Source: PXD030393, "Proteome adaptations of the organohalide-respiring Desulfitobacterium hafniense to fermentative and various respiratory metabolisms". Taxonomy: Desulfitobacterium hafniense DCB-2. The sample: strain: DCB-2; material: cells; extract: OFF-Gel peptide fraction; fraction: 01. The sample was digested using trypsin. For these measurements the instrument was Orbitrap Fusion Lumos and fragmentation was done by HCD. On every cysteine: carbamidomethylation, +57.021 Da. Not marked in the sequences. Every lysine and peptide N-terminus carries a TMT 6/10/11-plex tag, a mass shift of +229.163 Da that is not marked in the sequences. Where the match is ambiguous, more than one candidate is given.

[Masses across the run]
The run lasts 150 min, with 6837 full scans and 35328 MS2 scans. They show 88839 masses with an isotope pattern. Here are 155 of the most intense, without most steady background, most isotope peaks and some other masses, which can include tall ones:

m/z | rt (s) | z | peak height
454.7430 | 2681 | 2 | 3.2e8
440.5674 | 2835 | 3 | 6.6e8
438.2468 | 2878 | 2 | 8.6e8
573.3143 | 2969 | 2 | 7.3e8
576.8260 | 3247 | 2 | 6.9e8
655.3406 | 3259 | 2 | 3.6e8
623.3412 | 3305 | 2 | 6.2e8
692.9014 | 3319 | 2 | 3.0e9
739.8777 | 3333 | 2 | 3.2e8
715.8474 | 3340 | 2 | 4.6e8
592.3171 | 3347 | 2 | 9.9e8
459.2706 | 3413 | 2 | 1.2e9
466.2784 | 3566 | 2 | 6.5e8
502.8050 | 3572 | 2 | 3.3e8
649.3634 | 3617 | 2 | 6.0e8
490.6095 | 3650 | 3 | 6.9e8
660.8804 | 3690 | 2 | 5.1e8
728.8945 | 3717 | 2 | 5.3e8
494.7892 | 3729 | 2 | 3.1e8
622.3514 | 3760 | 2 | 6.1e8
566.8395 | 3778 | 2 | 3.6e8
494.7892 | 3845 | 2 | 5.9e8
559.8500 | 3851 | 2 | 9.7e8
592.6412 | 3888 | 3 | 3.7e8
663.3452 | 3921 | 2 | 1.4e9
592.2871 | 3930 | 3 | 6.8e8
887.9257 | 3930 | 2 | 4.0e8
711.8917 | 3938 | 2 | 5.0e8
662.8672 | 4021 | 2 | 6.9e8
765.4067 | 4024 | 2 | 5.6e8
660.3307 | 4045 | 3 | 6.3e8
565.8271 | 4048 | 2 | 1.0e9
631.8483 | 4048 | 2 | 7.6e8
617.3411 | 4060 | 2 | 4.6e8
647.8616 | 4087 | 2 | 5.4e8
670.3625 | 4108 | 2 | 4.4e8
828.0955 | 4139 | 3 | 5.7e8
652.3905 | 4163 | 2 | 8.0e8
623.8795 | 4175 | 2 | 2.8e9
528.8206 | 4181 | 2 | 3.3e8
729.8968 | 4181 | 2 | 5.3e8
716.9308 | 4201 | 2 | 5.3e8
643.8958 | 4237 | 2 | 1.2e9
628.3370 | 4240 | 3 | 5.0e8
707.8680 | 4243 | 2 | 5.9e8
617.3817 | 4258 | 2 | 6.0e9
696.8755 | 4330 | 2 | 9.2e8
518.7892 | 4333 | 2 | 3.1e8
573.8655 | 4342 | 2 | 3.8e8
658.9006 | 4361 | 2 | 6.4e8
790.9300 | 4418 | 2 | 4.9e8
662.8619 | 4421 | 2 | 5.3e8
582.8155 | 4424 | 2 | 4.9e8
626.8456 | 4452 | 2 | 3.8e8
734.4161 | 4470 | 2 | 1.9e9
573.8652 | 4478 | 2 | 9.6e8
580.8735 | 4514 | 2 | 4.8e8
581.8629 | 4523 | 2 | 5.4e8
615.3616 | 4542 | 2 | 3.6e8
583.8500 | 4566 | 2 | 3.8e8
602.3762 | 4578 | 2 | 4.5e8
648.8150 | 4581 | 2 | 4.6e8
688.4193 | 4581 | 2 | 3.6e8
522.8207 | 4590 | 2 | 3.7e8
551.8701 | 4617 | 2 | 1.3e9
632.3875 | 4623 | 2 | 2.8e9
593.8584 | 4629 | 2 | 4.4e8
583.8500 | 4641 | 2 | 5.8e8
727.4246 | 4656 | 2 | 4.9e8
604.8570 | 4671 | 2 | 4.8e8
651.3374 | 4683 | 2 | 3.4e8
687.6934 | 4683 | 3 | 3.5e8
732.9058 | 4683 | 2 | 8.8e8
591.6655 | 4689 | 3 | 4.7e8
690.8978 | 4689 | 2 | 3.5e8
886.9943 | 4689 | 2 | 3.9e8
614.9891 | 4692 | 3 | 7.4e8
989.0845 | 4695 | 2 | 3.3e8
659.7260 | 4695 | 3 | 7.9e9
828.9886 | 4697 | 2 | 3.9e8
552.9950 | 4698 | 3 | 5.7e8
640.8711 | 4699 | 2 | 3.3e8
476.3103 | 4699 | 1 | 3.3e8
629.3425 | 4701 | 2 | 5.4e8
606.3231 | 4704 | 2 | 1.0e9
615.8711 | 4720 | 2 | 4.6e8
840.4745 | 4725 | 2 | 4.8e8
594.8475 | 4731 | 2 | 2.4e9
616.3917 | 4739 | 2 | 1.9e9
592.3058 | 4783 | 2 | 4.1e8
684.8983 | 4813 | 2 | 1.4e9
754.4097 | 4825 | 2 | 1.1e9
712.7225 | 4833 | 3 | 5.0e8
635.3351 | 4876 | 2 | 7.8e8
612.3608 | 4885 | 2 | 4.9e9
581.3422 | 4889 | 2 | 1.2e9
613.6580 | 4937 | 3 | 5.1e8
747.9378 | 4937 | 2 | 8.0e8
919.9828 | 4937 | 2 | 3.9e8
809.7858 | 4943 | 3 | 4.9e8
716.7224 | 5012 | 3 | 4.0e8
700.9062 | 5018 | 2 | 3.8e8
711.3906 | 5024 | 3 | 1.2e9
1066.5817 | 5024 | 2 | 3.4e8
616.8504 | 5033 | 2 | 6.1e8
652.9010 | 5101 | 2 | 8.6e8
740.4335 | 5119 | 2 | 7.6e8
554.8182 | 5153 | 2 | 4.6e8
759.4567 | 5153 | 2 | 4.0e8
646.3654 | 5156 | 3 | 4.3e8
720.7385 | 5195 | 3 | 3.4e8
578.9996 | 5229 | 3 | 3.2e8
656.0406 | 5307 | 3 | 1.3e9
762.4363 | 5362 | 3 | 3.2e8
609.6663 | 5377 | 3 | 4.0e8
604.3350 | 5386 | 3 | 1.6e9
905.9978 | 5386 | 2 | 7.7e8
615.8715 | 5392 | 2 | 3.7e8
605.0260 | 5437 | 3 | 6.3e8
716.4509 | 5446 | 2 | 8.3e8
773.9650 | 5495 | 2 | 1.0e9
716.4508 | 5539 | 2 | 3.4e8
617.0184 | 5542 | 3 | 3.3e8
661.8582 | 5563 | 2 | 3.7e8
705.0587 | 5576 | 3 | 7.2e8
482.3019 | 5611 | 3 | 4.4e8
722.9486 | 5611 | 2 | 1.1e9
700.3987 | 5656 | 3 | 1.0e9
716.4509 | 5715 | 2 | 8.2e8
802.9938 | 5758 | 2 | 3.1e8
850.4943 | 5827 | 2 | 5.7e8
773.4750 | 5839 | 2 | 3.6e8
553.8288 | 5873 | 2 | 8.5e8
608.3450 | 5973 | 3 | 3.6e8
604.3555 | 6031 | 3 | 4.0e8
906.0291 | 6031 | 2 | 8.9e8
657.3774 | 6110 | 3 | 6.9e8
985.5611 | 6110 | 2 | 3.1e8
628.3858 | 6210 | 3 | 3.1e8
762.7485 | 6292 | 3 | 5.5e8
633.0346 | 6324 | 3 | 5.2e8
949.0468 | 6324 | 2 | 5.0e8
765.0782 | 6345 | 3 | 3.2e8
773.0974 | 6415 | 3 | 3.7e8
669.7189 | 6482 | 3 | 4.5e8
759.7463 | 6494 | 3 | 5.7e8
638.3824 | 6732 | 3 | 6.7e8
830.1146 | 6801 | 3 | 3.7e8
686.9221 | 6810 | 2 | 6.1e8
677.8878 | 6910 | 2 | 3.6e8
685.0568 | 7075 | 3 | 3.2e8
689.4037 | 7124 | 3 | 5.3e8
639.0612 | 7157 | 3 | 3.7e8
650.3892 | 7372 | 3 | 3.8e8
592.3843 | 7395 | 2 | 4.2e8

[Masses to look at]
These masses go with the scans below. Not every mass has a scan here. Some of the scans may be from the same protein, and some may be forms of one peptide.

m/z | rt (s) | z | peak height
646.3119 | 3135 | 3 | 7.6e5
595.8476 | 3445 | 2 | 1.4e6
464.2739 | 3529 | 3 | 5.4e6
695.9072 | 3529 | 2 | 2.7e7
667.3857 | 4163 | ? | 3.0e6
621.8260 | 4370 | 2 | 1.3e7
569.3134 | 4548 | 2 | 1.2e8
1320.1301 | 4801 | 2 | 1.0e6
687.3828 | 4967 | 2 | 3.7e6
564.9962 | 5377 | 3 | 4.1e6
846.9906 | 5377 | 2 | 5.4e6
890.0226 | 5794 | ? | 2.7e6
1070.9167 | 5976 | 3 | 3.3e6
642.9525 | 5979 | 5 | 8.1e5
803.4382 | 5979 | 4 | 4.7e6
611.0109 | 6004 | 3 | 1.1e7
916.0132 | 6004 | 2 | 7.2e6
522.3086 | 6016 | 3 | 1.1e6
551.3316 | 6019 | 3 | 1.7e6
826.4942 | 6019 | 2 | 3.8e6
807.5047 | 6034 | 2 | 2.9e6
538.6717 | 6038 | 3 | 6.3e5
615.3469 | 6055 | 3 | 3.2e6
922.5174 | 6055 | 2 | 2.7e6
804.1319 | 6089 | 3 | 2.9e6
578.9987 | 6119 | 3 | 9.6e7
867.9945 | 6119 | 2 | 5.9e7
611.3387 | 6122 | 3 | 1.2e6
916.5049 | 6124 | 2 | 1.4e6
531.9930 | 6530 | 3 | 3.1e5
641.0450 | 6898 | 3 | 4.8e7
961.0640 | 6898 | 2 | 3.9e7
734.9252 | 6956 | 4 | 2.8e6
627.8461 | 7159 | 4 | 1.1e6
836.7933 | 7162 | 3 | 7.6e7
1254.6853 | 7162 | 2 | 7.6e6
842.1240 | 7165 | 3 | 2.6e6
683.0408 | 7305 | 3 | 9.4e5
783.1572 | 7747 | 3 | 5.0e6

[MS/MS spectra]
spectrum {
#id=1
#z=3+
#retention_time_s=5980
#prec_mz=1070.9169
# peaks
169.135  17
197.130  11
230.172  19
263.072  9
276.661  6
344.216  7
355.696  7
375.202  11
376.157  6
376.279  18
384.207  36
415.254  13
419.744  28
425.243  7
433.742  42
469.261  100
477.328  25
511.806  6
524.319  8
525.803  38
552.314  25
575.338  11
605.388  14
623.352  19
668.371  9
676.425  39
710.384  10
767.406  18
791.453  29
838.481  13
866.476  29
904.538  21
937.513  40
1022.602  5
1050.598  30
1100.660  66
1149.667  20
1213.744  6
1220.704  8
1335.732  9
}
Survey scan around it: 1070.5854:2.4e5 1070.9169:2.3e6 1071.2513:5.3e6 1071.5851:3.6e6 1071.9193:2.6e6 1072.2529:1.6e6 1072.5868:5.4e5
Peaks accounted for: 169.135 (PV-CO internal), 197.130 (PV internal), 230.172 (tag ion), 263.072 (DM(+15.99) internal), 276.661 (b3²⁺), 344.216 (b1), 355.696 (b5²⁺), 375.202 (b6-H2O²⁺), 376.157 (IDM(+15.99) internal), 376.279 (y1), 384.207 (b6²⁺), 415.254 (b2), 425.243 (PVID internal), 433.742 (b7²⁺), 469.261 (b8²⁺), 477.328 (y2), 524.319 (a3), 525.803 (b9²⁺), 552.314 (b3), 575.338 (b10²⁺), 605.388 (y3), 623.352 (b4), 668.371 (b12²⁺), 676.425 (y4), 710.384 (b5), 767.406 (b6), 791.453 (y5), 838.481 (a7), 866.476 (b7), 904.538 (y6), 937.513 (b8), 1022.602 (a9), 1050.598 (b9), 1100.660 (y8), 1149.667 (b10), 1213.744 (y9), 1220.704 (b11), 1335.732 (b12)
Top hit: NAHASGVALVADEGTIDM(+15.99)LPVIDAQTK
Certainty: 0.99
From: Uncharacterized protein (Dhaf_1263, B8G1A5)

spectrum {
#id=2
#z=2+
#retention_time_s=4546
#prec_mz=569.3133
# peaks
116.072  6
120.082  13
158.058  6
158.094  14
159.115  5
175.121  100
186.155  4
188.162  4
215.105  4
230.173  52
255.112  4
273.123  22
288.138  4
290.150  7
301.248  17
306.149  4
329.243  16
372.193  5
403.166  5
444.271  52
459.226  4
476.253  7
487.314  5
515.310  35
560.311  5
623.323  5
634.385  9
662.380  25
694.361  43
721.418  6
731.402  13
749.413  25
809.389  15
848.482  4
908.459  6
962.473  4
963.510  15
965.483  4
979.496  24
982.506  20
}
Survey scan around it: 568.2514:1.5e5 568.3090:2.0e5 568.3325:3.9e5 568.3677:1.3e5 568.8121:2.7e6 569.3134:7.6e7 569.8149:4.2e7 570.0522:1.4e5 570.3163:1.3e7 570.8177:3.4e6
Peaks accounted for: 120.082 (immonium F), 158.094 (y1-NH3), 175.121 (y1), 215.105 (VD internal), 230.173 (tag ion), 273.123 (y2-NH3), 288.138 (AFS-H2O internal), 290.150 (y2), 301.248 (a1), 306.149 (AFS internal), 329.243 (b1), 372.193 (y3-NH3), 444.271 (b2), 459.226 (y4-NH3), 476.253 (y4), 487.314 (a3), 515.310 (b3), 560.311 (precursor-H2O²⁺), 623.323 (y5), 634.385 (a4), 662.380 (b4), 694.361 (y6), 721.418 (a5), 731.402 (b5-H2O), 749.413 (b5), 809.389 (y7), 848.482 (b6), 963.510 (b7)
Top hit: VDAFSVDR
Certainty: 0.99
From: Extracellular solute-binding protein family 3 (Dhaf_1043, B8FZM9)

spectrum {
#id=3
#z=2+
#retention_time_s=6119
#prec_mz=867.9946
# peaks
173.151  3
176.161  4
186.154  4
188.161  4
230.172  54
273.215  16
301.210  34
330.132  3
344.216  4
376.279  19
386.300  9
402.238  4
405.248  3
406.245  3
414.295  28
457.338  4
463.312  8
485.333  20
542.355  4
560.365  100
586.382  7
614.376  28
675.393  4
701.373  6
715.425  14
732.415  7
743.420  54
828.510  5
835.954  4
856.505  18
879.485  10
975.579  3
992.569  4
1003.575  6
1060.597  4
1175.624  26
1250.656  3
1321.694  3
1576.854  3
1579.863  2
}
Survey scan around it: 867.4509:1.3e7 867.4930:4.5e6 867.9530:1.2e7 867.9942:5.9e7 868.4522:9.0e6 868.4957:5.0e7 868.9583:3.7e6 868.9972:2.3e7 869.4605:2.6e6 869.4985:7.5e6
Peaks accounted for: 230.172 (tag ion), 273.215 (a1), 301.210 (b1), 330.132 (AEE internal), 376.279 (y1), 386.300 (a2), 414.295 (b2), 457.338 (a3), 463.312 (y2), 485.333 (b3), 542.355 (y3-H2O), 560.365 (y3), 586.382 (a4), 614.376 (b4), 675.393 (y4), 715.425 (a5), 732.415 (y5), 743.420 (b5), 828.510 (a6), 856.505 (b6), 879.485 (y6), 975.579 (a7), 992.569 (y7), 1003.575 (b7), 1060.597 (b8), 1175.624 (b9), 1250.656 (y9), 1321.694 (y10)
Top hit: ALAEEIFGDPSK
Certainty: 0.99
From: Extracellular solute-binding protein family 3 (Dhaf_1043, B8FZM9)

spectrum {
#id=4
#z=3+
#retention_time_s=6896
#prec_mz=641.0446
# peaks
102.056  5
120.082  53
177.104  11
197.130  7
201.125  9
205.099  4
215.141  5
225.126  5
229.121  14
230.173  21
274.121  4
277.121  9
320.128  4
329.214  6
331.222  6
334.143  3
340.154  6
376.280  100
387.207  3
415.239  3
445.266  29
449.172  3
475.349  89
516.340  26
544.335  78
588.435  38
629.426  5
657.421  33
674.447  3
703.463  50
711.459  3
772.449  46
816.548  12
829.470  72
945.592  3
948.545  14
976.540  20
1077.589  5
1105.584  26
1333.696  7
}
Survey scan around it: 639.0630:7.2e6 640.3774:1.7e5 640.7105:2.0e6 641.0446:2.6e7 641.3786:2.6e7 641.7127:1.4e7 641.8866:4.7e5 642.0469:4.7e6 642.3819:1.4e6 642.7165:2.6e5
Peaks accounted for: 102.056 (immonium E), 120.082 (immonium F), 177.104 (GF-CO internal), 201.125 (ID-CO internal), 205.099 (GF internal), 229.121 (ID internal), 230.173 (tag ion), 277.121 (FE internal), 320.128 (DGF internal), 331.222 (b1), 334.143 (GFE internal), 376.280 (y1), 445.266 (b2), 449.172 (DGFE internal), 475.349 (y2), 516.340 (a3), 544.335 (b3), 588.435 (y3), 629.426 (a4), 657.421 (b4), 703.463 (y4), 772.449 (b5), 816.548 (y5), 829.470 (b6), 945.592 (y6), 948.545 (a7), 976.540 (b7), 1077.589 (a8), 1105.584 (b8), 1333.696 (b10)
Top hit: TNVIDGFEIDLVK
Certainty: 0.99
From: Extracellular solute-binding protein family 3 (Dhaf_1043, B8FZM9)

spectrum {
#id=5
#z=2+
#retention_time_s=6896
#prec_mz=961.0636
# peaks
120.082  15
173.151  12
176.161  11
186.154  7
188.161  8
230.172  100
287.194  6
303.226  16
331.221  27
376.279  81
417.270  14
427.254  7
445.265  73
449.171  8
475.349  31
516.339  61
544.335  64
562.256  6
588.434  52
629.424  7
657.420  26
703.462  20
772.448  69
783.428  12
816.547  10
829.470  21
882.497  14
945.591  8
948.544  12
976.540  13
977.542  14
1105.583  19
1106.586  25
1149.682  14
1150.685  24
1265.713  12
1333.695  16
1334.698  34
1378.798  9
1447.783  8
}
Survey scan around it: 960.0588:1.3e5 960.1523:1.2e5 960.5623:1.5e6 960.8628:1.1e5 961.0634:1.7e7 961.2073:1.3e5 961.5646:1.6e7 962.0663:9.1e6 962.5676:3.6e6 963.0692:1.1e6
Same neutral mass as scan 4, at another charge and at about the same time. Shared peaks include scan 4's b8, b10, y1, y2, y3, y4, y5 and y6.
Peaks accounted for: 120.082 (immonium F), 230.172 (tag ion), 303.226 (a1), 331.221 (b1), 376.279 (y1), 417.270 (a2), 427.254 (b2-H2O), 445.265 (b2), 449.171 (DGFE internal), 475.349 (y2), 516.339 (a3), 544.335 (b3), 588.434 (y3), 629.424 (a4), 657.420 (b4), 703.462 (y4), 772.448 (b5), 816.547 (y5), 829.470 (b6), 945.591 (y6), 948.544 (a7), 976.540 (b7), 977.542 (b7 13C), 1105.583 (b8), 1106.586 (b8 13C), 1149.682 (y8), 1333.695 (b10)
Top hit: TNVIDGFEIDLVK
Certainty: 0.99
From: Extracellular solute-binding protein family 3 (Dhaf_1043, B8FZM9)

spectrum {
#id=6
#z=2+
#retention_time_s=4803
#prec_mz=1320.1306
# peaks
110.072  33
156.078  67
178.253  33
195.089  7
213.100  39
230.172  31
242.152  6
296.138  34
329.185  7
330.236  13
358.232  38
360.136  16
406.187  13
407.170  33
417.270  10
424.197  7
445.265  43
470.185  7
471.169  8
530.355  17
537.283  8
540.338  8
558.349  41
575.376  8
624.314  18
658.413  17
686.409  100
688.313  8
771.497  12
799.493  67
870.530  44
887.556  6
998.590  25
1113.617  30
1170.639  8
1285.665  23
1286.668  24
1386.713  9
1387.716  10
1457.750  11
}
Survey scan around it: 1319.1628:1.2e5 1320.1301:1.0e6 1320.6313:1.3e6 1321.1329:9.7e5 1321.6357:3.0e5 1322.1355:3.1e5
Peaks accounted for: nothing assigned
Top hit: unassigned

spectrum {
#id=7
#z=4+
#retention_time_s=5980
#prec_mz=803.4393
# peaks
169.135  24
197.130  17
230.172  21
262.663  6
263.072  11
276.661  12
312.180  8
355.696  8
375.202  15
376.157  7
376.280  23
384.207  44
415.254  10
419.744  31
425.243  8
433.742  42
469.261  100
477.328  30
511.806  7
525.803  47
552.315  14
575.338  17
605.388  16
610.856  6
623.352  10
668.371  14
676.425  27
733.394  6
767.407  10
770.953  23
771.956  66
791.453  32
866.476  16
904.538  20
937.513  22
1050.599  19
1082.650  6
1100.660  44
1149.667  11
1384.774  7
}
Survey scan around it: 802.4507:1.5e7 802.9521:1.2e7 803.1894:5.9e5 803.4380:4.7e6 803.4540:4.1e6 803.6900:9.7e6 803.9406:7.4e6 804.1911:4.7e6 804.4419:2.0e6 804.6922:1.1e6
The same neutral mass as scan 1, at another charge and at about the same time. Recurring here: that scan's b12²⁺, y1, y2, y3, y4, y5, y6 and y8.
Peaks accounted for: 169.135 (PV-CO internal), 197.130 (PV internal), 230.172 (tag ion), 263.072 (DM(+15.99) internal), 276.661 (b3²⁺), 312.180 (b4²⁺), 355.696 (b5²⁺), 375.202 (b6-H2O²⁺), 376.157 (IDM(+15.99) internal), 376.280 (y1), 384.207 (b6²⁺), 415.254 (b2), 425.243 (PVID internal), 433.742 (b7²⁺), 469.261 (b8²⁺), 477.328 (y2), 525.803 (b9²⁺), 552.315 (b3), 575.338 (b10²⁺), 605.388 (y3), 610.856 (b11²⁺), 623.352 (b4), 668.371 (b12²⁺), 676.425 (y4), 767.407 (b6), 791.453 (y5), 866.476 (b7), 904.538 (y6), 937.513 (b8), 1050.599 (b9), 1082.650 (y8-H2O), 1100.660 (y8), 1149.667 (b10)
Top hit: NAHASGVALVADEGTIDM(+15.99)LPVIDAQTK
Certainty: 0.99
From: Uncharacterized protein (Dhaf_1263, B8G1A5)

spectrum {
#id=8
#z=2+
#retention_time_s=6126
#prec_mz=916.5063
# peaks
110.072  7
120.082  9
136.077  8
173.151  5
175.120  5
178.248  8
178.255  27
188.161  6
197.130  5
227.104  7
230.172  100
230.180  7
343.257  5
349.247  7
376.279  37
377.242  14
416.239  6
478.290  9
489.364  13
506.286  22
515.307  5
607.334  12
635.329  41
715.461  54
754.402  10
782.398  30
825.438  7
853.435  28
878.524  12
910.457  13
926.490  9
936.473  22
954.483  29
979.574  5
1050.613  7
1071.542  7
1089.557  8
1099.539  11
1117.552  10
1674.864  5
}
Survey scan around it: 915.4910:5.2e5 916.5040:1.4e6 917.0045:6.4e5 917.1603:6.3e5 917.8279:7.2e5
Peaks accounted for: 120.082 (immonium F), 136.077 (immonium Y), 227.104 (PE internal), 230.172 (tag ion), 349.247 (a1), 376.279 (y1), 377.242 (b1), 478.290 (a2), 489.364 (y2), 506.286 (b2), 607.334 (a3), 635.329 (b3), 715.461 (y4), 754.402 (a4), 782.398 (b4), 825.438 (a5), 853.435 (b5), 878.524 (y5), 926.490 (a6), 936.473 (b6-H2O), 954.483 (b6), 979.574 (y6), 1050.613 (y7), 1089.557 (a7), 1099.539 (b7-H2O), 1117.552 (b7)
Top hit: FQ(+0.98)EFATYPEIK
Certainty: 0.99
From: Extracellular solute-binding protein family 3 (Dhaf_1043, B8FZM9)

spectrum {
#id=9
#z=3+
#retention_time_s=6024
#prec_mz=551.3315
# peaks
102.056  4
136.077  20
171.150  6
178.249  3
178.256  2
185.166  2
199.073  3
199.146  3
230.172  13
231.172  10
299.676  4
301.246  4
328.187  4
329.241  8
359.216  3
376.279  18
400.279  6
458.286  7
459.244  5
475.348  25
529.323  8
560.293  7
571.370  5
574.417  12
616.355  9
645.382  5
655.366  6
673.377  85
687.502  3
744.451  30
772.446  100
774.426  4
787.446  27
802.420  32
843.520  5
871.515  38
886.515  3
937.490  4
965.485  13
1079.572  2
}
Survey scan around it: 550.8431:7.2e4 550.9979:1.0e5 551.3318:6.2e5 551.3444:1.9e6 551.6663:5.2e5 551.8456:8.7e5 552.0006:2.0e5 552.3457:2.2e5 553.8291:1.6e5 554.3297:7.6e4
Peaks accounted for: 102.056 (immonium E), 136.077 (immonium Y), 171.150 (VV-CO internal), 199.146 (VV internal), 230.172 (tag ion), 376.279 (y1), 459.244 (b2), 475.348 (y2), 560.293 (b3), 574.417 (y3), 645.382 (a4), 655.366 (b4-H2O), 673.377 (b4), 687.502 (y4), 774.426 (a5), 802.420 (b5), 937.490 (a6), 965.485 (b6)
Top hit: NDTLEYLVVK
Certainty: 0.99
From: Transport permease protein (Dhaf_4466, B8FVR7)

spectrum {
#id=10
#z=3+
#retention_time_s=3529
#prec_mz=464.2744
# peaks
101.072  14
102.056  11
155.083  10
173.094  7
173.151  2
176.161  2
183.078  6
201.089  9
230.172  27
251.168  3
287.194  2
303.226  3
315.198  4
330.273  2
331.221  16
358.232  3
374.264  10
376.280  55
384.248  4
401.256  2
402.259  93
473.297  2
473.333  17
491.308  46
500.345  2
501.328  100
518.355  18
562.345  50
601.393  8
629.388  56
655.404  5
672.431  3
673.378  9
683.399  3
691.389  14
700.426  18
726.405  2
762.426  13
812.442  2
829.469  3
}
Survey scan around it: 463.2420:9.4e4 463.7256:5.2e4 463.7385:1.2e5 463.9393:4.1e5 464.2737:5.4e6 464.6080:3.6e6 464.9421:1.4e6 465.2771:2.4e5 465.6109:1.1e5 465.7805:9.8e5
Peaks accounted for: 101.072 (immonium Q), 102.056 (immonium E), 173.094 (AE-CO internal), 183.078 (AE-H2O internal), 201.089 (AE internal), 230.172 (tag ion), 303.226 (a1), 331.221 (b1), 374.264 (a2), 376.280 (y1), 384.248 (b2-H2O), 402.259 (b2), 473.297 (y2-H2O), 473.333 (a3), 491.308 (y2), 501.328 (b3), 562.345 (y3), 601.393 (a4), 629.388 (b4), 672.431 (a5), 673.378 (y4-H2O), 683.399 (b5-NH3), 691.389 (y4), 700.426 (b5), 762.426 (y5), 812.442 (b6-NH3), 829.469 (b6)
Top hit: TAVQAEADK
Certainty: 0.99
From: Extracellular solute-binding protein family 3 (Dhaf_1043, B8FZM9)

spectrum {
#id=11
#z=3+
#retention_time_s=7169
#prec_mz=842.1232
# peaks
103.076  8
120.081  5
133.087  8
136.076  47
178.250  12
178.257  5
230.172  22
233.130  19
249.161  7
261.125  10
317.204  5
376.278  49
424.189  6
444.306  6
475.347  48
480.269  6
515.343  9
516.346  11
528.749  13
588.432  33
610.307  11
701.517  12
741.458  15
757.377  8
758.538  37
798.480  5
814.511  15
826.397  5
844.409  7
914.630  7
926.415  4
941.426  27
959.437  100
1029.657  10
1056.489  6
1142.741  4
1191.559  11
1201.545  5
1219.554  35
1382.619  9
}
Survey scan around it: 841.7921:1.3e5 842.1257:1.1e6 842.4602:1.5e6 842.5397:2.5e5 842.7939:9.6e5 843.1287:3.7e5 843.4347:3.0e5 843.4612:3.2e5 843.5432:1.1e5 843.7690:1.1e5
Peaks accounted for: nothing assigned
Top hit: no reliable match

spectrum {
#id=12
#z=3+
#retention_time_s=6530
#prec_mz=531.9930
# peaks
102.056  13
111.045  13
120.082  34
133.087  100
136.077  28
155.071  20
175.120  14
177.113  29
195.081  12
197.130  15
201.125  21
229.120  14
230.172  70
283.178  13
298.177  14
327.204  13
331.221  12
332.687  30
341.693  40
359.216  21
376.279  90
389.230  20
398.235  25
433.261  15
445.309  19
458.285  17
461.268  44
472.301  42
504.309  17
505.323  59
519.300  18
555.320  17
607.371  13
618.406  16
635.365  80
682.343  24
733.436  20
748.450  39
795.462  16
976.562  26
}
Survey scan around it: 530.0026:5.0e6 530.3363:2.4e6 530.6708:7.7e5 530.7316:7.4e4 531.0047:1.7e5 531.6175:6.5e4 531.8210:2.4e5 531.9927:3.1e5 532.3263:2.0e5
Peaks accounted for: 102.056 (immonium E), 136.077 (immonium Y), 230.172 (tag ion), 331.221 (a1), 359.216 (b1), 376.279 (y1), 472.301 (b2), 505.323 (y2), 607.371 (a3), 618.406 (y3), 635.365 (b3), 733.436 (y4), 748.450 (b4), 976.562 (b6)
Top hit: ELYILDIEK
Certainty: 0.99
From: Transcriptional regulator, Crp/Fnr family (Dhaf_3158, B8G1C8)

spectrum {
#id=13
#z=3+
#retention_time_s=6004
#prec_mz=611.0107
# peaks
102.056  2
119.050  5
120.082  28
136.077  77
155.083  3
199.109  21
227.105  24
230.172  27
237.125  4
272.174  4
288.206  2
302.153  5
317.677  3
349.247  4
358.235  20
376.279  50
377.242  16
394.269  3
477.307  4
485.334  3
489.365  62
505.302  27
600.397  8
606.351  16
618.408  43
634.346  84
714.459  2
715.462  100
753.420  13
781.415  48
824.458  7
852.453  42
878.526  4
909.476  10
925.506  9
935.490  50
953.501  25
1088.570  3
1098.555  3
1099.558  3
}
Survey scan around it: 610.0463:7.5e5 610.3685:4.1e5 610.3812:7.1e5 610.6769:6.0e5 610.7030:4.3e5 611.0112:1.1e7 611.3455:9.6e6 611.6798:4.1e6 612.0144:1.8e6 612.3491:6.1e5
Against scan 8, this peptide measures about 0.99 Da lighter. Shared peaks include that scan's b1, y1, y2, y4 and y5. Moved by the same mass: scan 8's b2 to 505.302, b3 to 634.346, b4 to 781.415, b5 to 852.453, b6 to 953.501.
Peaks accounted for: 102.056 (immonium E), 120.082 (immonium F), 136.077 (immonium Y), 199.109 (PE-CO internal), 227.105 (PE internal), 230.172 (tag ion), 349.247 (a1), 358.235 (y4²⁺), 376.279 (y1), 377.242 (b1), 477.307 (a2), 489.365 (y2), 505.302 (b2), 600.397 (y3-H2O), 606.351 (a3), 618.408 (y3), 634.346 (b3), 715.462 (y4), 753.420 (a4), 781.415 (b4), 824.458 (a5), 852.453 (b5), 878.526 (y5), 925.506 (a6), 935.490 (b6-H2O), 953.501 (b6), 1098.555 (b7-H2O), 1099.558 (b7-H2O 13C)
Top hit: FQEFATYPEIK
Certainty: 0.99
From: Extracellular solute-binding protein family 3 (Dhaf_1043, B8FZM9)

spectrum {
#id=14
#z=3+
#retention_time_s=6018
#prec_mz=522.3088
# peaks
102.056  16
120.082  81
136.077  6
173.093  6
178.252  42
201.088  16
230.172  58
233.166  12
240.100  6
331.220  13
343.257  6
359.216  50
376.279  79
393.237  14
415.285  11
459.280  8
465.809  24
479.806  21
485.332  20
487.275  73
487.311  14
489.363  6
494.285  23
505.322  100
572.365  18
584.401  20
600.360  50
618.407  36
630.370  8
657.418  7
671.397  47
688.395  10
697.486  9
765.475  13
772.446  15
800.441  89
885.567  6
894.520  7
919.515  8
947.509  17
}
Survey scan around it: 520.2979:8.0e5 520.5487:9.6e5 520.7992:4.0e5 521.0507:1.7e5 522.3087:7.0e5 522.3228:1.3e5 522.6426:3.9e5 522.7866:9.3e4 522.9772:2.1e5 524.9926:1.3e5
Peaks accounted for: 102.056 (immonium E), 120.082 (immonium F), 173.093 (AE-CO internal), 201.088 (AE internal), 230.172 (tag ion), 331.220 (a1), 359.216 (b1), 376.279 (y1), 459.280 (a2), 487.275 (b2), 487.311 (y2-H2O), 505.322 (y2), 572.365 (a3), 600.360 (b3), 618.407 (y3), 671.397 (b4), 765.475 (y4), 772.446 (a5), 800.441 (b5), 894.520 (y5), 919.515 (a6), 947.509 (b6)
Top hit: EQIAEFLEK
Certainty: 0.99
From: Transcriptional regulator, GntR family (Dhaf_2547, B8FV65)

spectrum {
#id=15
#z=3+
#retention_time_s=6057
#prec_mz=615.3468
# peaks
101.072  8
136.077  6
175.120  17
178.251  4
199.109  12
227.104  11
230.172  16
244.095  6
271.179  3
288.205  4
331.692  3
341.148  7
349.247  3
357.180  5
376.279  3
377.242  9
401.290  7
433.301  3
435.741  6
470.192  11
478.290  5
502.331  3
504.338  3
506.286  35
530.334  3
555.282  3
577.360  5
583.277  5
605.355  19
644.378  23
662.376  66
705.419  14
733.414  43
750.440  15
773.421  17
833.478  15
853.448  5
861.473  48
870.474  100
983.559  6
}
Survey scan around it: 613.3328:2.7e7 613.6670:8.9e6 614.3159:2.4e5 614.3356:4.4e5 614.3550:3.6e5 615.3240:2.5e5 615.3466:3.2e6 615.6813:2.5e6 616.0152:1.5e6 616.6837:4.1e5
Peaks accounted for: 101.072 (immonium Q), 175.120 (y1), 199.109 (PE-CO internal), 227.104 (PE internal), 230.172 (tag ion), 244.095 (EN internal), 271.179 (y2-NH3), 288.205 (y2), 341.148 (PEN internal), 349.247 (a1), 357.180 (NEL internal), 377.242 (b1), 401.290 (y3), 435.741 (y7²⁺), 470.192 (PENE internal), 478.290 (a2), 506.286 (b2), 530.334 (y4), 577.360 (a3), 583.277 (PENEL internal), 605.355 (b3), 644.378 (y5), 662.376 (b4), 705.419 (a5), 733.414 (b5), 773.421 (y6), 833.478 (a6), 853.448 (y7-NH3), 861.473 (b6), 870.474 (y7), 983.559 (y8)
Top hit: FEVGAQIPENELLR
Certainty: 0.99
From: Transport permease protein (Dhaf_4466, B8FVR7)

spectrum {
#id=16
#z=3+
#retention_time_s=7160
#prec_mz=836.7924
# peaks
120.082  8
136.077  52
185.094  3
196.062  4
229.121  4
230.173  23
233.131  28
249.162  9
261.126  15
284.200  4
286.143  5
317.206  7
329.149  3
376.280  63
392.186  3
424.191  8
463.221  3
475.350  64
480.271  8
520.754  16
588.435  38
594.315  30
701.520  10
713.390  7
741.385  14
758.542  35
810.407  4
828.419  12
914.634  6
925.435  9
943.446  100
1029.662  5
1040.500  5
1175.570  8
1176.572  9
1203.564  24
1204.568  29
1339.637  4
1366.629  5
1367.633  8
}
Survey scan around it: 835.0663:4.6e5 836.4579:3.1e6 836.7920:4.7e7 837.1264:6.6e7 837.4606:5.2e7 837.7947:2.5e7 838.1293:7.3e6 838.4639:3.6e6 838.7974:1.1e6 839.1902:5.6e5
Peaks accounted for: 120.082 (immonium F), 136.077 (immonium Y), 229.121 (ID internal), 230.173 (tag ion), 233.131 (PY-CO internal), 261.126 (PY internal), 284.200 (GLL internal), 286.143 (IDG internal), 317.206 (b1), 329.149 (DGVG internal), 376.280 (y1), 392.186 (YID internal), 424.191 (PYY internal), 475.350 (y2), 480.271 (b2), 588.435 (y3), 594.315 (b3), 701.520 (y4), 713.390 (a4), 741.385 (b4), 758.542 (y5), 810.407 (b5-H2O), 828.419 (b5), 914.634 (y7), 925.435 (b6-H2O), 943.446 (b6), 1029.662 (y8), 1040.500 (b7), 1175.570 (a8), 1176.572 (a8 13C), 1203.564 (b8), 1204.568 (b8 13C), 1366.629 (b9), 1367.633 (b9 13C)
Top hit: SYNFSDPYYIDGVGLLVK
Certainty: 0.99
From: Extracellular solute-binding protein family 3 (Dhaf_1043, B8FZM9)

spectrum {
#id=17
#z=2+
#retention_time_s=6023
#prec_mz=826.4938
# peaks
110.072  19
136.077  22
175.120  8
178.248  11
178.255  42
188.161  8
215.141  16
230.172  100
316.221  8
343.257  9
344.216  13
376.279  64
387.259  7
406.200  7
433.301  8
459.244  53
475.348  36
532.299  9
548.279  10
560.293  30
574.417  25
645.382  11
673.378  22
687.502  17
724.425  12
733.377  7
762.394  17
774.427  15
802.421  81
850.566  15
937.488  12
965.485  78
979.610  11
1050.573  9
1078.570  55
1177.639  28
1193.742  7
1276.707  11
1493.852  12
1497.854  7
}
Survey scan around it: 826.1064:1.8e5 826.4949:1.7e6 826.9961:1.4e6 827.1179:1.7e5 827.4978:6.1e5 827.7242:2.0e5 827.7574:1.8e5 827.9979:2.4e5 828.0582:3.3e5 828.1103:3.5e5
The same neutral mass as scan 9, at another charge and at about the same time. Shared peaks include that scan's b3, b4, b5, b6, y1, y2, y3 and y4.
Peaks accounted for: 136.077 (immonium Y), 215.141 (TL internal), 230.172 (tag ion), 316.221 (a1), 344.216 (b1), 376.279 (y1), 406.200 (LEY internal), 459.244 (b2), 475.348 (y2), 532.299 (a3), 560.293 (b3), 574.417 (y3), 645.382 (a4), 673.378 (b4), 687.502 (y4), 774.427 (a5), 802.421 (b5), 850.566 (y5), 937.488 (a6), 965.485 (b6), 979.610 (y6), 1050.573 (a7), 1078.570 (b7), 1177.639 (b8), 1193.742 (y8), 1276.707 (b9)
Top hit: NDTLEYLVVK
Certainty: 0.99
From: Transport permease protein (Dhaf_4466, B8FVR7)

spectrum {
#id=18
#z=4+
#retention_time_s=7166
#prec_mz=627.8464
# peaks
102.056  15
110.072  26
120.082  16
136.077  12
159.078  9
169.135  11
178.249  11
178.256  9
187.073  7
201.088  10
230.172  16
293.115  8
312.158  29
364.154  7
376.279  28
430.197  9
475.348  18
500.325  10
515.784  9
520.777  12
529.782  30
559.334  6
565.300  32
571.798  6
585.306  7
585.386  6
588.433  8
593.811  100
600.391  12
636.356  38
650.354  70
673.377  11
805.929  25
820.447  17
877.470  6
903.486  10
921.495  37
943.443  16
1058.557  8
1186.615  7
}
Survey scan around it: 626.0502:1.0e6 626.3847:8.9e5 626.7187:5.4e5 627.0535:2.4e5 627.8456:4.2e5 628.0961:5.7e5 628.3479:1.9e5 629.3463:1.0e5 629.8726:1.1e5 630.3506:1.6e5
The same neutral mass as scan 16, in a different charge state and at about the same time. The peaks in common include that scan's b6, y1, y2 and y3.
Peaks accounted for: 120.082 (immonium F), 136.077 (immonium Y), 230.172 (tag ion), 376.279 (y1), 475.348 (y2), 588.433 (y3), 943.443 (b6)
Top hit: SYNFSDPYYIDGVGLLVK
Certainty: 0.60
From: Extracellular solute-binding protein family 3 (Dhaf_1043, B8FZM9), if the peptide is right

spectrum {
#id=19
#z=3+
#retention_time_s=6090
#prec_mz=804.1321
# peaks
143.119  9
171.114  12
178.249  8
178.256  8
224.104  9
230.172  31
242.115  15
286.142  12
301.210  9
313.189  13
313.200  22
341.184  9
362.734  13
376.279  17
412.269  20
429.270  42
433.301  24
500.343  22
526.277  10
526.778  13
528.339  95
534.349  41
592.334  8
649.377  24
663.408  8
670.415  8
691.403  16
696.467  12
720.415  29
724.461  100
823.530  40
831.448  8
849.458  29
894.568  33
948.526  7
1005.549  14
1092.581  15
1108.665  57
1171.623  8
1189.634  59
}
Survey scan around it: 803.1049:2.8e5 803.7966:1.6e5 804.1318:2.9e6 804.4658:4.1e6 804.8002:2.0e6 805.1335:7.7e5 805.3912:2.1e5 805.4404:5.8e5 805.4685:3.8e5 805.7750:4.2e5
Peaks accounted for: 143.119 (VA-CO internal), 171.114 (VA internal), 224.104 (PSG-H2O internal), 230.172 (tag ion), 242.115 (PSG internal), 286.142 (AVD internal), 301.210 (b1), 341.184 (PSGV internal), 376.279 (y1), 429.270 (b2), 433.301 (y2), 500.343 (a3), 528.339 (b3), 534.349 (y3), 649.377 (y4), 696.467 (a5), 720.415 (y5), 724.461 (b5), 823.530 (b6), 831.448 (y6-H2O), 849.458 (y6), 894.568 (b7), 948.526 (y7), 1005.549 (y8), 1092.581 (y9), 1108.665 (b9), 1171.623 (y10-H2O), 1189.634 (y10)
Top hit: AQVPVVAVDIPSGVEADTGK
Certainty: 0.99
From: Bifunctional NAD(P)H-hydrate repair enzyme (nnrD, B8G279)

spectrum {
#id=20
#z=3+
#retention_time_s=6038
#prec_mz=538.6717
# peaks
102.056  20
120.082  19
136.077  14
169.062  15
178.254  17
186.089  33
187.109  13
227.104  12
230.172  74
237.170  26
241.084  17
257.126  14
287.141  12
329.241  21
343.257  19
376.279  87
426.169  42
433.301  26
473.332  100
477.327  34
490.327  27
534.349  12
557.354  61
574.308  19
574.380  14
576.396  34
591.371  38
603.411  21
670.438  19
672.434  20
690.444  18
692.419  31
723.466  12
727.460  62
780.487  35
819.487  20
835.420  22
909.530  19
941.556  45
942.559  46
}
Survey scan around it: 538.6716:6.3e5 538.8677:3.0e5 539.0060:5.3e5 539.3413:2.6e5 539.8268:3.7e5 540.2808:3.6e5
Peaks accounted for: 230.172 (tag ion), 237.170 (y2²⁺), 329.241 (b1), 376.279 (y1), 473.332 (y2), 557.354 (b3), 574.380 (y3), 670.438 (b4), 727.460 (b5), 941.556 (b7), 942.559 (b7 13C)
Top hit: VIDLGVDVTPK
Certainty: 0.99
From: Cobalamin B12-binding domain protein (Dhaf_4321, B8FUQ6)

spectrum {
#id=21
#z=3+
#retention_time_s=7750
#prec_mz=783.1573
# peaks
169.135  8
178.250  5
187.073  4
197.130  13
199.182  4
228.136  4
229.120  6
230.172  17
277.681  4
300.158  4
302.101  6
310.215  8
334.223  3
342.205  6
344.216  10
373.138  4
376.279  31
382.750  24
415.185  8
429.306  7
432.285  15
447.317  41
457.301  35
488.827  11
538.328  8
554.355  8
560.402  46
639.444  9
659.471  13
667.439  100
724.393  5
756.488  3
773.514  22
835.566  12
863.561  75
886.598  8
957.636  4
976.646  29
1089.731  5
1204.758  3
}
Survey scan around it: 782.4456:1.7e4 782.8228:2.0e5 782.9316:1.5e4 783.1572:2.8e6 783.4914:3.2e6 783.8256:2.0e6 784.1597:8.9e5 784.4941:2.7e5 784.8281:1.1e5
Peaks accounted for: 169.135 (PV-CO internal), 187.073 (DA internal), 197.130 (PV internal), 228.136 (LN internal), 229.120 (LD internal), 230.172 (tag ion), 300.158 (LDA internal), 302.101 (DAD internal), 310.215 (LPV internal), 342.205 (ILD internal), 344.216 (b1), 373.138 (DADA internal), 376.279 (y1), 415.185 (LDAD internal), 429.306 (a2), 447.317 (y2), 457.301 (b2), 538.328 (PVILD internal), 554.355 (b3), 560.402 (y3), 639.444 (a4), 659.471 (y4), 667.439 (b4), 756.488 (y5-NH3), 773.514 (y5), 835.566 (a6), 863.561 (b6), 886.598 (y6), 957.636 (y7), 976.646 (b7), 1089.731 (b8), 1204.758 (b9)
Top hit: NLPLPVILDADALNVLAK
Certainty: 0.99
From: Bifunctional NAD(P)H-hydrate repair enzyme (nnrD, B8G279)

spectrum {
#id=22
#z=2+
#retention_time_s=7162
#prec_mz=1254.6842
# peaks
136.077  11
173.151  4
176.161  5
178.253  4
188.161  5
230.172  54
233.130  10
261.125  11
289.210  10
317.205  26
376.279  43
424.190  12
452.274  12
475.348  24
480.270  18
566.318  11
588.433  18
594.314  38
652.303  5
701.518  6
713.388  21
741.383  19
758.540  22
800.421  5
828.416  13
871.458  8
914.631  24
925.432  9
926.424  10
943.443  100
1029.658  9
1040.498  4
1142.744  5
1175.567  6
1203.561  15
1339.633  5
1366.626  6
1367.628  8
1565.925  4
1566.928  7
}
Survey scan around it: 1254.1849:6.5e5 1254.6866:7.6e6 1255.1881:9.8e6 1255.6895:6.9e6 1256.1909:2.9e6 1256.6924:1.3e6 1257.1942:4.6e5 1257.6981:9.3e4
The same neutral mass as scan 16, at another charge and at about the same time. Recurring here: that scan's b9, y1, y2, y3, y4, y5, y7 and y8.
Peaks accounted for: 136.077 (immonium Y), 230.172 (tag ion), 233.130 (PY-CO internal), 261.125 (PY internal), 289.210 (a1), 317.205 (b1), 376.279 (y1), 424.190 (PYY internal), 452.274 (a2), 475.348 (y2), 480.270 (b2), 566.318 (a3), 588.433 (y3), 594.314 (b3), 652.303 (PYYID internal), 701.518 (y4), 713.388 (a4), 741.383 (b4), 758.540 (y5), 800.421 (a5), 828.416 (b5), 914.631 (y7), 925.432 (b6-H2O), 926.424 (b6-NH3), 943.443 (b6), 1029.658 (y8), 1040.498 (b7), 1142.744 (y9), 1175.567 (a8), 1203.561 (b8), 1366.626 (b9), 1367.628 (b9 13C), 1565.925 (y12), 1566.928 (y12 13C)
Top hit: SYNFSDPYYIDGVGLLVK
Certainty: 0.99
From: Extracellular solute-binding protein family 3 (Dhaf_1043, B8FZM9)

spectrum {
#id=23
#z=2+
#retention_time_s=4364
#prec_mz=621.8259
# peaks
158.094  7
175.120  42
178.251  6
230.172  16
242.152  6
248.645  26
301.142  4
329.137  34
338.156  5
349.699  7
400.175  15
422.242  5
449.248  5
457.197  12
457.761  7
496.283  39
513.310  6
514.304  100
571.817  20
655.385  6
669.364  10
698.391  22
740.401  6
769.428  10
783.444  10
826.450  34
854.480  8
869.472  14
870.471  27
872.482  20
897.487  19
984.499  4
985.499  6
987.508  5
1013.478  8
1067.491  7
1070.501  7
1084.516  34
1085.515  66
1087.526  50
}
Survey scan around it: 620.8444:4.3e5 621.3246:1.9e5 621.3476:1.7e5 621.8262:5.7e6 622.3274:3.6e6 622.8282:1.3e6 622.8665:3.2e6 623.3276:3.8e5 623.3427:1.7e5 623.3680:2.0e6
Peaks accounted for: nothing assigned
Top hit: not identified

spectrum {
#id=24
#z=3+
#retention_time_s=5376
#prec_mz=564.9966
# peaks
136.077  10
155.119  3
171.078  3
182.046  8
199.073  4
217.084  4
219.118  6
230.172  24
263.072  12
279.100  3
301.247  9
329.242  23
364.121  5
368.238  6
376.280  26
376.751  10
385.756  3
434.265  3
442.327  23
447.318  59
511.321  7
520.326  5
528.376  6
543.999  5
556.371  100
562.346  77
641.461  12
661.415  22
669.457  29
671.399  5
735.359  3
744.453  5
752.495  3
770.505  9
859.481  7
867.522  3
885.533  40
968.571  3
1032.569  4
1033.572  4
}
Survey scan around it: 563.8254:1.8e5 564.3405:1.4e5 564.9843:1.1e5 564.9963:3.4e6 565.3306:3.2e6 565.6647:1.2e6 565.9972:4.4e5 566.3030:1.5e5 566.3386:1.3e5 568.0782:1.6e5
Peaks accounted for: 199.073 (TD-H2O internal), 217.084 (TD internal), 230.172 (tag ion), 263.072 (DM(+15.99) internal), 301.247 (a1), 329.242 (b1), 364.121 (TDM(+15.99) internal), 376.280 (y1), 442.327 (b2), 447.318 (y2), 528.376 (a3), 556.371 (b3), 562.346 (y3), 641.461 (a4), 661.415 (y4), 669.457 (b4), 744.453 (y5-CH4SO), 752.495 (b5-H2O), 770.505 (b5), 859.481 (y6-CH4SO), 867.522 (b6-H2O), 885.533 (b6), 968.571 (b7-CH4SO), 1032.569 (b7), 1033.572 (b7 13C)
Top hit: VINITDM(+15.99)VDAK
Certainty: 0.99
From: Transport permease protein (Dhaf_4466, B8FVR7)

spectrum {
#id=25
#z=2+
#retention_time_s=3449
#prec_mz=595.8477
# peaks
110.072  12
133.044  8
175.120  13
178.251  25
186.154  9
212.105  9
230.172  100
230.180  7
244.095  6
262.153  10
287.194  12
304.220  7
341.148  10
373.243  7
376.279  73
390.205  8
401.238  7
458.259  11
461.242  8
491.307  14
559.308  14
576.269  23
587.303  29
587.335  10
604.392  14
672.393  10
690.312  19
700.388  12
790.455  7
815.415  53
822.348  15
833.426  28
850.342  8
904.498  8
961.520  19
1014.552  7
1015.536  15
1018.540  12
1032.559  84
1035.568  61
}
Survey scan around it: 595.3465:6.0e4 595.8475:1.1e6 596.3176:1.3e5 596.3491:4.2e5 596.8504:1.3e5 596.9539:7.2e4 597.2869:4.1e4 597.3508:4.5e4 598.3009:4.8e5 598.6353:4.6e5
Peaks accounted for: 230.172 (tag ion), 287.194 (b1), 373.243 (a2), 376.279 (y1), 401.238 (b2), 458.259 (b3), 491.307 (y2), 559.308 (a4), 587.303 (b4), 587.335 (precursor-NH3²⁺), 604.392 (y3), 672.393 (a5), 700.388 (b5), 790.455 (y5), 815.415 (b6), 904.498 (y6)
Top hit: GNGELDK
Certainty: 0.99
From: Extracellular solute-binding protein family 3 (Dhaf_1043, B8FZM9)

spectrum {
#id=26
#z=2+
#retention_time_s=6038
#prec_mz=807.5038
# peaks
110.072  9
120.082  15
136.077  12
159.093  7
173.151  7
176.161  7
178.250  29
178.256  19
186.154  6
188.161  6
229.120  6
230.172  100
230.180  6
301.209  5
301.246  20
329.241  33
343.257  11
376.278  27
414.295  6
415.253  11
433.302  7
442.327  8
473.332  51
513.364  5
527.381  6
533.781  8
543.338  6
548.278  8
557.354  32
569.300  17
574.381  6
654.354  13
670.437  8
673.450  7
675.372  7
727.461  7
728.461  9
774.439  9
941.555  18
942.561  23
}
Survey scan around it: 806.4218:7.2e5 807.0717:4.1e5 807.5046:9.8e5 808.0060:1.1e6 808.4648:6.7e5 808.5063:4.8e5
Same neutral mass as scan 20, at another charge and at about the same time. Shared peaks include scan 20's b1, b3, b4, b5, b7, y1, y2 and y3.
Peaks accounted for: 230.172 (tag ion), 301.246 (a1), 329.241 (b1), 376.278 (y1), 442.327 (b2), 473.332 (y2), 557.354 (b3), 574.381 (y3), 670.437 (b4), 673.450 (y4), 727.461 (b5), 941.555 (b7)
Top hit: VIDLGVDVTPK
Certainty: 0.99
From: Cobalamin B12-binding domain protein (Dhaf_4321, B8FUQ6)

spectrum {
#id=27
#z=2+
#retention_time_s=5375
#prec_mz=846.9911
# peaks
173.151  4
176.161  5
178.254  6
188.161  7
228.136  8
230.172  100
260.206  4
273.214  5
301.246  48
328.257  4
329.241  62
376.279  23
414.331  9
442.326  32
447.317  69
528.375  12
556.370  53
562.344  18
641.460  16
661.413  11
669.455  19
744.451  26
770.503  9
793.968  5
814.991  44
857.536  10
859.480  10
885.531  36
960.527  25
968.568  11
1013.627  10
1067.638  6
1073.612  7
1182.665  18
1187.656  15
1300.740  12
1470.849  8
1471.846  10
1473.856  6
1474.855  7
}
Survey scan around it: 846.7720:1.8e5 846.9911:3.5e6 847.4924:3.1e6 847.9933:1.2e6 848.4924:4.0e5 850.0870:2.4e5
Same neutral mass as scan 24, at another charge and at about the same time. Recurring here: scan 24's b3, b4, b5, b6, y1, y2, y3 and y4.
Peaks accounted for: 228.136 (IN internal), 230.172 (tag ion), 301.246 (a1), 329.241 (b1), 376.279 (y1), 414.331 (a2), 442.326 (b2), 447.317 (y2), 528.375 (a3), 556.370 (b3), 562.344 (y3), 641.460 (a4), 661.413 (y4), 669.455 (b4), 744.451 (y5-CH4SO), 770.503 (b5), 814.991 (precursor-CH4SO²⁺), 857.536 (a6), 859.480 (y6-CH4SO), 885.531 (b6), 960.527 (y7-CH4SO), 968.568 (b7-CH4SO), 1067.638 (b8-CH4SO), 1073.612 (y8-CH4SO), 1182.665 (b9-CH4SO), 1187.656 (y9-CH4SO), 1300.740 (y10-CH4SO)
Top hit: VINITDM(+15.99)VDAK
Certainty: 0.99
From: Transport permease protein (Dhaf_4466, B8FVR7)

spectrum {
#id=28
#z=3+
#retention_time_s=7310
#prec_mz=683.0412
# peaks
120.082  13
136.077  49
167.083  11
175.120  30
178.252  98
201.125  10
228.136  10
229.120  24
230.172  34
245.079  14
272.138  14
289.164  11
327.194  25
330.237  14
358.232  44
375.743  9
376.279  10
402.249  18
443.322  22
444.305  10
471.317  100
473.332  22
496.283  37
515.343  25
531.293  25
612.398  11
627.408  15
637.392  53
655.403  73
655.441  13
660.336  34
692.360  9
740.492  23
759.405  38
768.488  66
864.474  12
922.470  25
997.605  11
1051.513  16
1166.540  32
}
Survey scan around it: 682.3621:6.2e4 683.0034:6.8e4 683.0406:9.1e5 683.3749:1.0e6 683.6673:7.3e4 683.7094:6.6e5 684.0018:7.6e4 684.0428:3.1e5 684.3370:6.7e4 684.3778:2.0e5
Peaks accounted for: 136.077 (immonium Y), 175.120 (y1), 201.125 (SL internal), 228.136 (IN internal), 229.120 (ID internal), 230.172 (tag ion), 245.079 (DE internal), 272.138 (y2-NH3), 289.164 (y2), 330.237 (a2), 358.232 (b2), 402.249 (y3), 443.322 (a3), 471.317 (b3), 531.293 (y4), 627.408 (a5), 637.392 (b5-H2O), 655.403 (b5), 660.336 (y5), 740.492 (a6), 759.405 (y6), 768.488 (b6), 922.470 (y7), 1051.513 (y8), 1166.540 (y9)
Top hit: GALPSLIDEYVEEINR
Certainty: 0.99
From: Bifunctional NAD(P)H-hydrate repair enzyme (nnrD, B8G279)

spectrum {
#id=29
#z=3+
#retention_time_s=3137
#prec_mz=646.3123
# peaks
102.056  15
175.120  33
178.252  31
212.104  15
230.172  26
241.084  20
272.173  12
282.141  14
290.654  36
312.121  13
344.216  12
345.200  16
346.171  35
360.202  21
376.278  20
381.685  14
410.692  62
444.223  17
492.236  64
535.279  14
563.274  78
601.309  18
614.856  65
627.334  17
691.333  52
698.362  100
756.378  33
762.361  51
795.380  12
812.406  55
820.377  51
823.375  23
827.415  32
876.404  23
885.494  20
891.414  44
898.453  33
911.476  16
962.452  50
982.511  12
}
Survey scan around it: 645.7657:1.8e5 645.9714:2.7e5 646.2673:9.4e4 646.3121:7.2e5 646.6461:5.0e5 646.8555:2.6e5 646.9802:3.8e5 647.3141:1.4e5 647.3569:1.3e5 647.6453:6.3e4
Peaks accounted for: 102.056 (immonium E), 175.120 (y1), 230.172 (tag ion), 345.200 (b1), 381.685 (y6²⁺), 492.236 (b2), 535.279 (a3), 563.274 (b3), 601.309 (y5-CH4SO), 627.334 (b4-CH4SO), 691.333 (b4), 698.362 (y6-CH4SO), 756.378 (b5-CH4SO), 762.361 (y6), 812.406 (y7-CH4SO), 820.377 (b5), 827.415 (b6-CH4SO), 876.404 (y7), 891.414 (b6), 898.453 (b7-CH4SO), 911.476 (y8-CH4SO), 962.452 (b7), 982.511 (y9-CH4SO)
Top hit: DM(+15.99)AQEAAVNPNTM(+15.99)QR
Certainty: 0.99
From: Transcriptional regulator, GntR family (Dhaf_2547, B8FV65)

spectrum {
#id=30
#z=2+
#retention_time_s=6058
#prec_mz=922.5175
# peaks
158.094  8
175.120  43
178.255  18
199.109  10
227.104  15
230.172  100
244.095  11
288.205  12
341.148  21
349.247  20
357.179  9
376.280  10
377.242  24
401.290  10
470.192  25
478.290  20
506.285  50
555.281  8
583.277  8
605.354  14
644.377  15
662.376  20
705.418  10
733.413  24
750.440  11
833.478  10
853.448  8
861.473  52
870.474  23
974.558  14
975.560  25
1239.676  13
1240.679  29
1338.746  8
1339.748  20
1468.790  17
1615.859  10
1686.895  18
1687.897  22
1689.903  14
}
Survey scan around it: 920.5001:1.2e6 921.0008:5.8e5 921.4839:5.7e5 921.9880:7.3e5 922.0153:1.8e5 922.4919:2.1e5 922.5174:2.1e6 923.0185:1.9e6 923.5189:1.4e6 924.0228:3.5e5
Same neutral mass as scan 15, in a different charge state and at about the same time. The peaks in common include that scan's b4, b5, b6, y1, y2, y3, y5 and y7.
Peaks accounted for: 158.094 (y1-NH3), 175.120 (y1), 199.109 (PE-CO internal), 227.104 (PE internal), 230.172 (tag ion), 244.095 (EN internal), 288.205 (y2), 341.148 (PEN internal), 349.247 (a1), 357.179 (NEL internal), 377.242 (b1), 401.290 (y3), 470.192 (PENE internal), 478.290 (a2), 506.285 (b2), 583.277 (PENEL internal), 605.354 (b3), 644.377 (y5), 662.376 (b4), 705.418 (a5), 733.413 (b5), 833.478 (a6), 853.448 (y7-NH3), 861.473 (b6), 870.474 (y7), 974.558 (b7), 1239.676 (y11), 1338.746 (y12)
Top hit: FEVGAQIPENELLR
Certainty: 0.99
From: Transport permease protein (Dhaf_4466, B8FVR7)

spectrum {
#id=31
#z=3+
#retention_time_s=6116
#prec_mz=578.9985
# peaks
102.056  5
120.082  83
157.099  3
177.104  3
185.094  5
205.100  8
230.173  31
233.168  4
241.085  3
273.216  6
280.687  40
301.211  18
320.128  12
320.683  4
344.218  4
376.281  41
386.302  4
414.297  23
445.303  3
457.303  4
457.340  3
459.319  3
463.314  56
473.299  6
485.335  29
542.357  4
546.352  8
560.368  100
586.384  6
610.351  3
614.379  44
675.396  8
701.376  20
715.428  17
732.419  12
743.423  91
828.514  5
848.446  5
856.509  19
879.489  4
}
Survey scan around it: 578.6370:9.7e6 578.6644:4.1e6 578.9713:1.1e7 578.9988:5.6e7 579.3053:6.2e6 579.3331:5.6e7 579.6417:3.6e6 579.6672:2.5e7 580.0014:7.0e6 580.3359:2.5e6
The same neutral mass as scan 3, in a different charge state and at about the same time. Shared peaks include scan 3's b5, b6, y1, y2, y3, y4, y5 and y6.
Peaks accounted for: 102.056 (immonium E), 120.082 (immonium F), 157.099 (PS-CO internal), 177.104 (FG-CO internal), 185.094 (PS internal), 205.100 (FG internal), 230.173 (tag ion), 273.216 (a1), 280.687 (y3²⁺), 301.211 (b1), 320.128 (FGD internal), 376.281 (y1), 386.302 (a2), 414.297 (b2), 445.303 (y2-H2O), 457.340 (a3), 463.314 (y2), 485.335 (b3), 542.357 (y3-H2O), 560.368 (y3), 586.384 (a4), 614.379 (b4), 675.396 (y4), 715.428 (a5), 732.419 (y5), 743.423 (b5), 828.514 (a6), 856.509 (b6), 879.489 (y6)
Top hit: ALAEEIFGDPSK
Certainty: 0.99
From: Extracellular solute-binding protein family 3 (Dhaf_1043, B8FZM9)

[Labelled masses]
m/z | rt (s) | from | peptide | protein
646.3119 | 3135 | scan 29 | DM(+15.99)AQEAAVNPNTM(+15.99)QR | Transcriptional regulator, GntR family (B8FV65)
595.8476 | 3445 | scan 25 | GNGELDK | Extracellular solute-binding protein family 3 (B8FZM9)
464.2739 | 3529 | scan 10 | TAVQAEADK | Extracellular solute-binding protein family 3 (B8FZM9)
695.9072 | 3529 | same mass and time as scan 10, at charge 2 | TAVQAEADK | Extracellular solute-binding protein family 3 (B8FZM9)
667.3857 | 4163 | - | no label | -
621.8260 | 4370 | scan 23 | no label | -
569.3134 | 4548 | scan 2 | VDAFSVDR | Extracellular solute-binding protein family 3 (B8FZM9)
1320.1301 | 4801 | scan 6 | no label | -
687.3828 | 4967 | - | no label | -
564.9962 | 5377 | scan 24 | VINITDM(+15.99)VDAK | Transport permease protein (B8FVR7)
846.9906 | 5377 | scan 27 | VINITDM(+15.99)VDAK | Transport permease protein (B8FVR7)
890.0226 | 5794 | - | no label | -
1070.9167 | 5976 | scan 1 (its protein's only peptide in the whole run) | NAHASGVALVADEGTIDM(+15.99)LPVIDAQTK | Uncharacterized protein (B8G1A5) (rests on one peptide)
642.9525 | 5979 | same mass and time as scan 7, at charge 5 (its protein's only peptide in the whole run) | NAHASGVALVADEGTIDM(+15.99)LPVIDAQTK | Uncharacterized protein (B8G1A5) (rests on one peptide)
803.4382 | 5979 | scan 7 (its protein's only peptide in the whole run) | NAHASGVALVADEGTIDM(+15.99)LPVIDAQTK | Uncharacterized protein (B8G1A5) (rests on one peptide)
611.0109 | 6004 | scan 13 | FQEFATYPEIK | Extracellular solute-binding protein family 3 (B8FZM9)
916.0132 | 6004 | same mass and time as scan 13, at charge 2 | FQEFATYPEIK | Extracellular solute-binding protein family 3 (B8FZM9)
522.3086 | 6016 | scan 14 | EQIAEFLEK | Transcriptional regulator, GntR family (B8FV65)
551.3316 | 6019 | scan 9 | NDTLEYLVVK | Transport permease protein (B8FVR7)
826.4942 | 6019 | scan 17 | NDTLEYLVVK | Transport permease protein (B8FVR7)
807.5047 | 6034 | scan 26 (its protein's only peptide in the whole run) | VIDLGVDVTPK | Cobalamin B12-binding domain protein (B8FUQ6) (rests on one peptide)
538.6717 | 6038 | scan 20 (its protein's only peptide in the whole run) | VIDLGVDVTPK | Cobalamin B12-binding domain protein (B8FUQ6) (rests on one peptide)
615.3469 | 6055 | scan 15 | FEVGAQIPENELLR | Transport permease protein (B8FVR7)
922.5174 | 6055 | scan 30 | FEVGAQIPENELLR | Transport permease protein (B8FVR7)
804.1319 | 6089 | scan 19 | AQVPVVAVDIPSGVEADTGK | nnrD
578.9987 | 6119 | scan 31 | ALAEEIFGDPSK | Extracellular solute-binding protein family 3 (B8FZM9)
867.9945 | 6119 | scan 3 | ALAEEIFGDPSK | Extracellular solute-binding protein family 3 (B8FZM9)
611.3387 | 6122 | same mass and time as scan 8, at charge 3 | FQ(+0.98)EFATYPEIK | Extracellular solute-binding protein family 3 (B8FZM9)
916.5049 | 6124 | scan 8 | FQ(+0.98)EFATYPEIK | Extracellular solute-binding protein family 3 (B8FZM9)
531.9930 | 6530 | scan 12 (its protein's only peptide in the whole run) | ELYILDIEK | Transcriptional regulator, Crp/Fnr family (B8G1C8) (rests on one peptide)
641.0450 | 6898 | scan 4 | TNVIDGFEIDLVK | Extracellular solute-binding protein family 3 (B8FZM9)
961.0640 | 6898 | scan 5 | TNVIDGFEIDLVK | Extracellular solute-binding protein family 3 (B8FZM9)
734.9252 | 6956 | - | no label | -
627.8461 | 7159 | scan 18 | SYNFSDPYYIDGVGLLVK (uncertain) | Extracellular solute-binding protein family 3 (B8FZM9), if the peptide is right
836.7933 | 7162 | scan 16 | SYNFSDPYYIDGVGLLVK | Extracellular solute-binding protein family 3 (B8FZM9)
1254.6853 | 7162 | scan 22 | SYNFSDPYYIDGVGLLVK | Extracellular solute-binding protein family 3 (B8FZM9)
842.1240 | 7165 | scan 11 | no label | -
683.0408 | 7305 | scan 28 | GALPSLIDEYVEEINR | nnrD
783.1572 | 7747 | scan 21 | NLPLPVILDADALNVLAK | nnrD

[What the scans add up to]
- Scans 2, 3, 4, 5, 8, 10, 13, 16, 22, 25 and 31: 7 peptides of Extracellular solute-binding protein family 3 (Dhaf_1043, B8FZM9). These scans cover residues 75-99, 135-152, 178-186, 193-203, 211-218 and 265-271 of its 278 residues. Scan 18 may belong here too.
- Scans 9, 15, 17, 24, 27 and 30: 3 peptides of Transport permease protein (Dhaf_4466, B8FVR7). These scans cover residues 29-39, 59-68 and 152-165 of its 478 residues.
- Scans 14 and 29: 2 peptides of Transcriptional regulator, GntR family (Dhaf_2547, B8FV65). These scans cover residues 39-53 and 91-99 of its 123 residues.
- Scans 19, 21 and 28: 3 peptides of Bifunctional NAD(P)H-hydrate repair enzyme (nnrD, B8G279). These scans cover residues 144-179 and 355-372 of its 521 residues.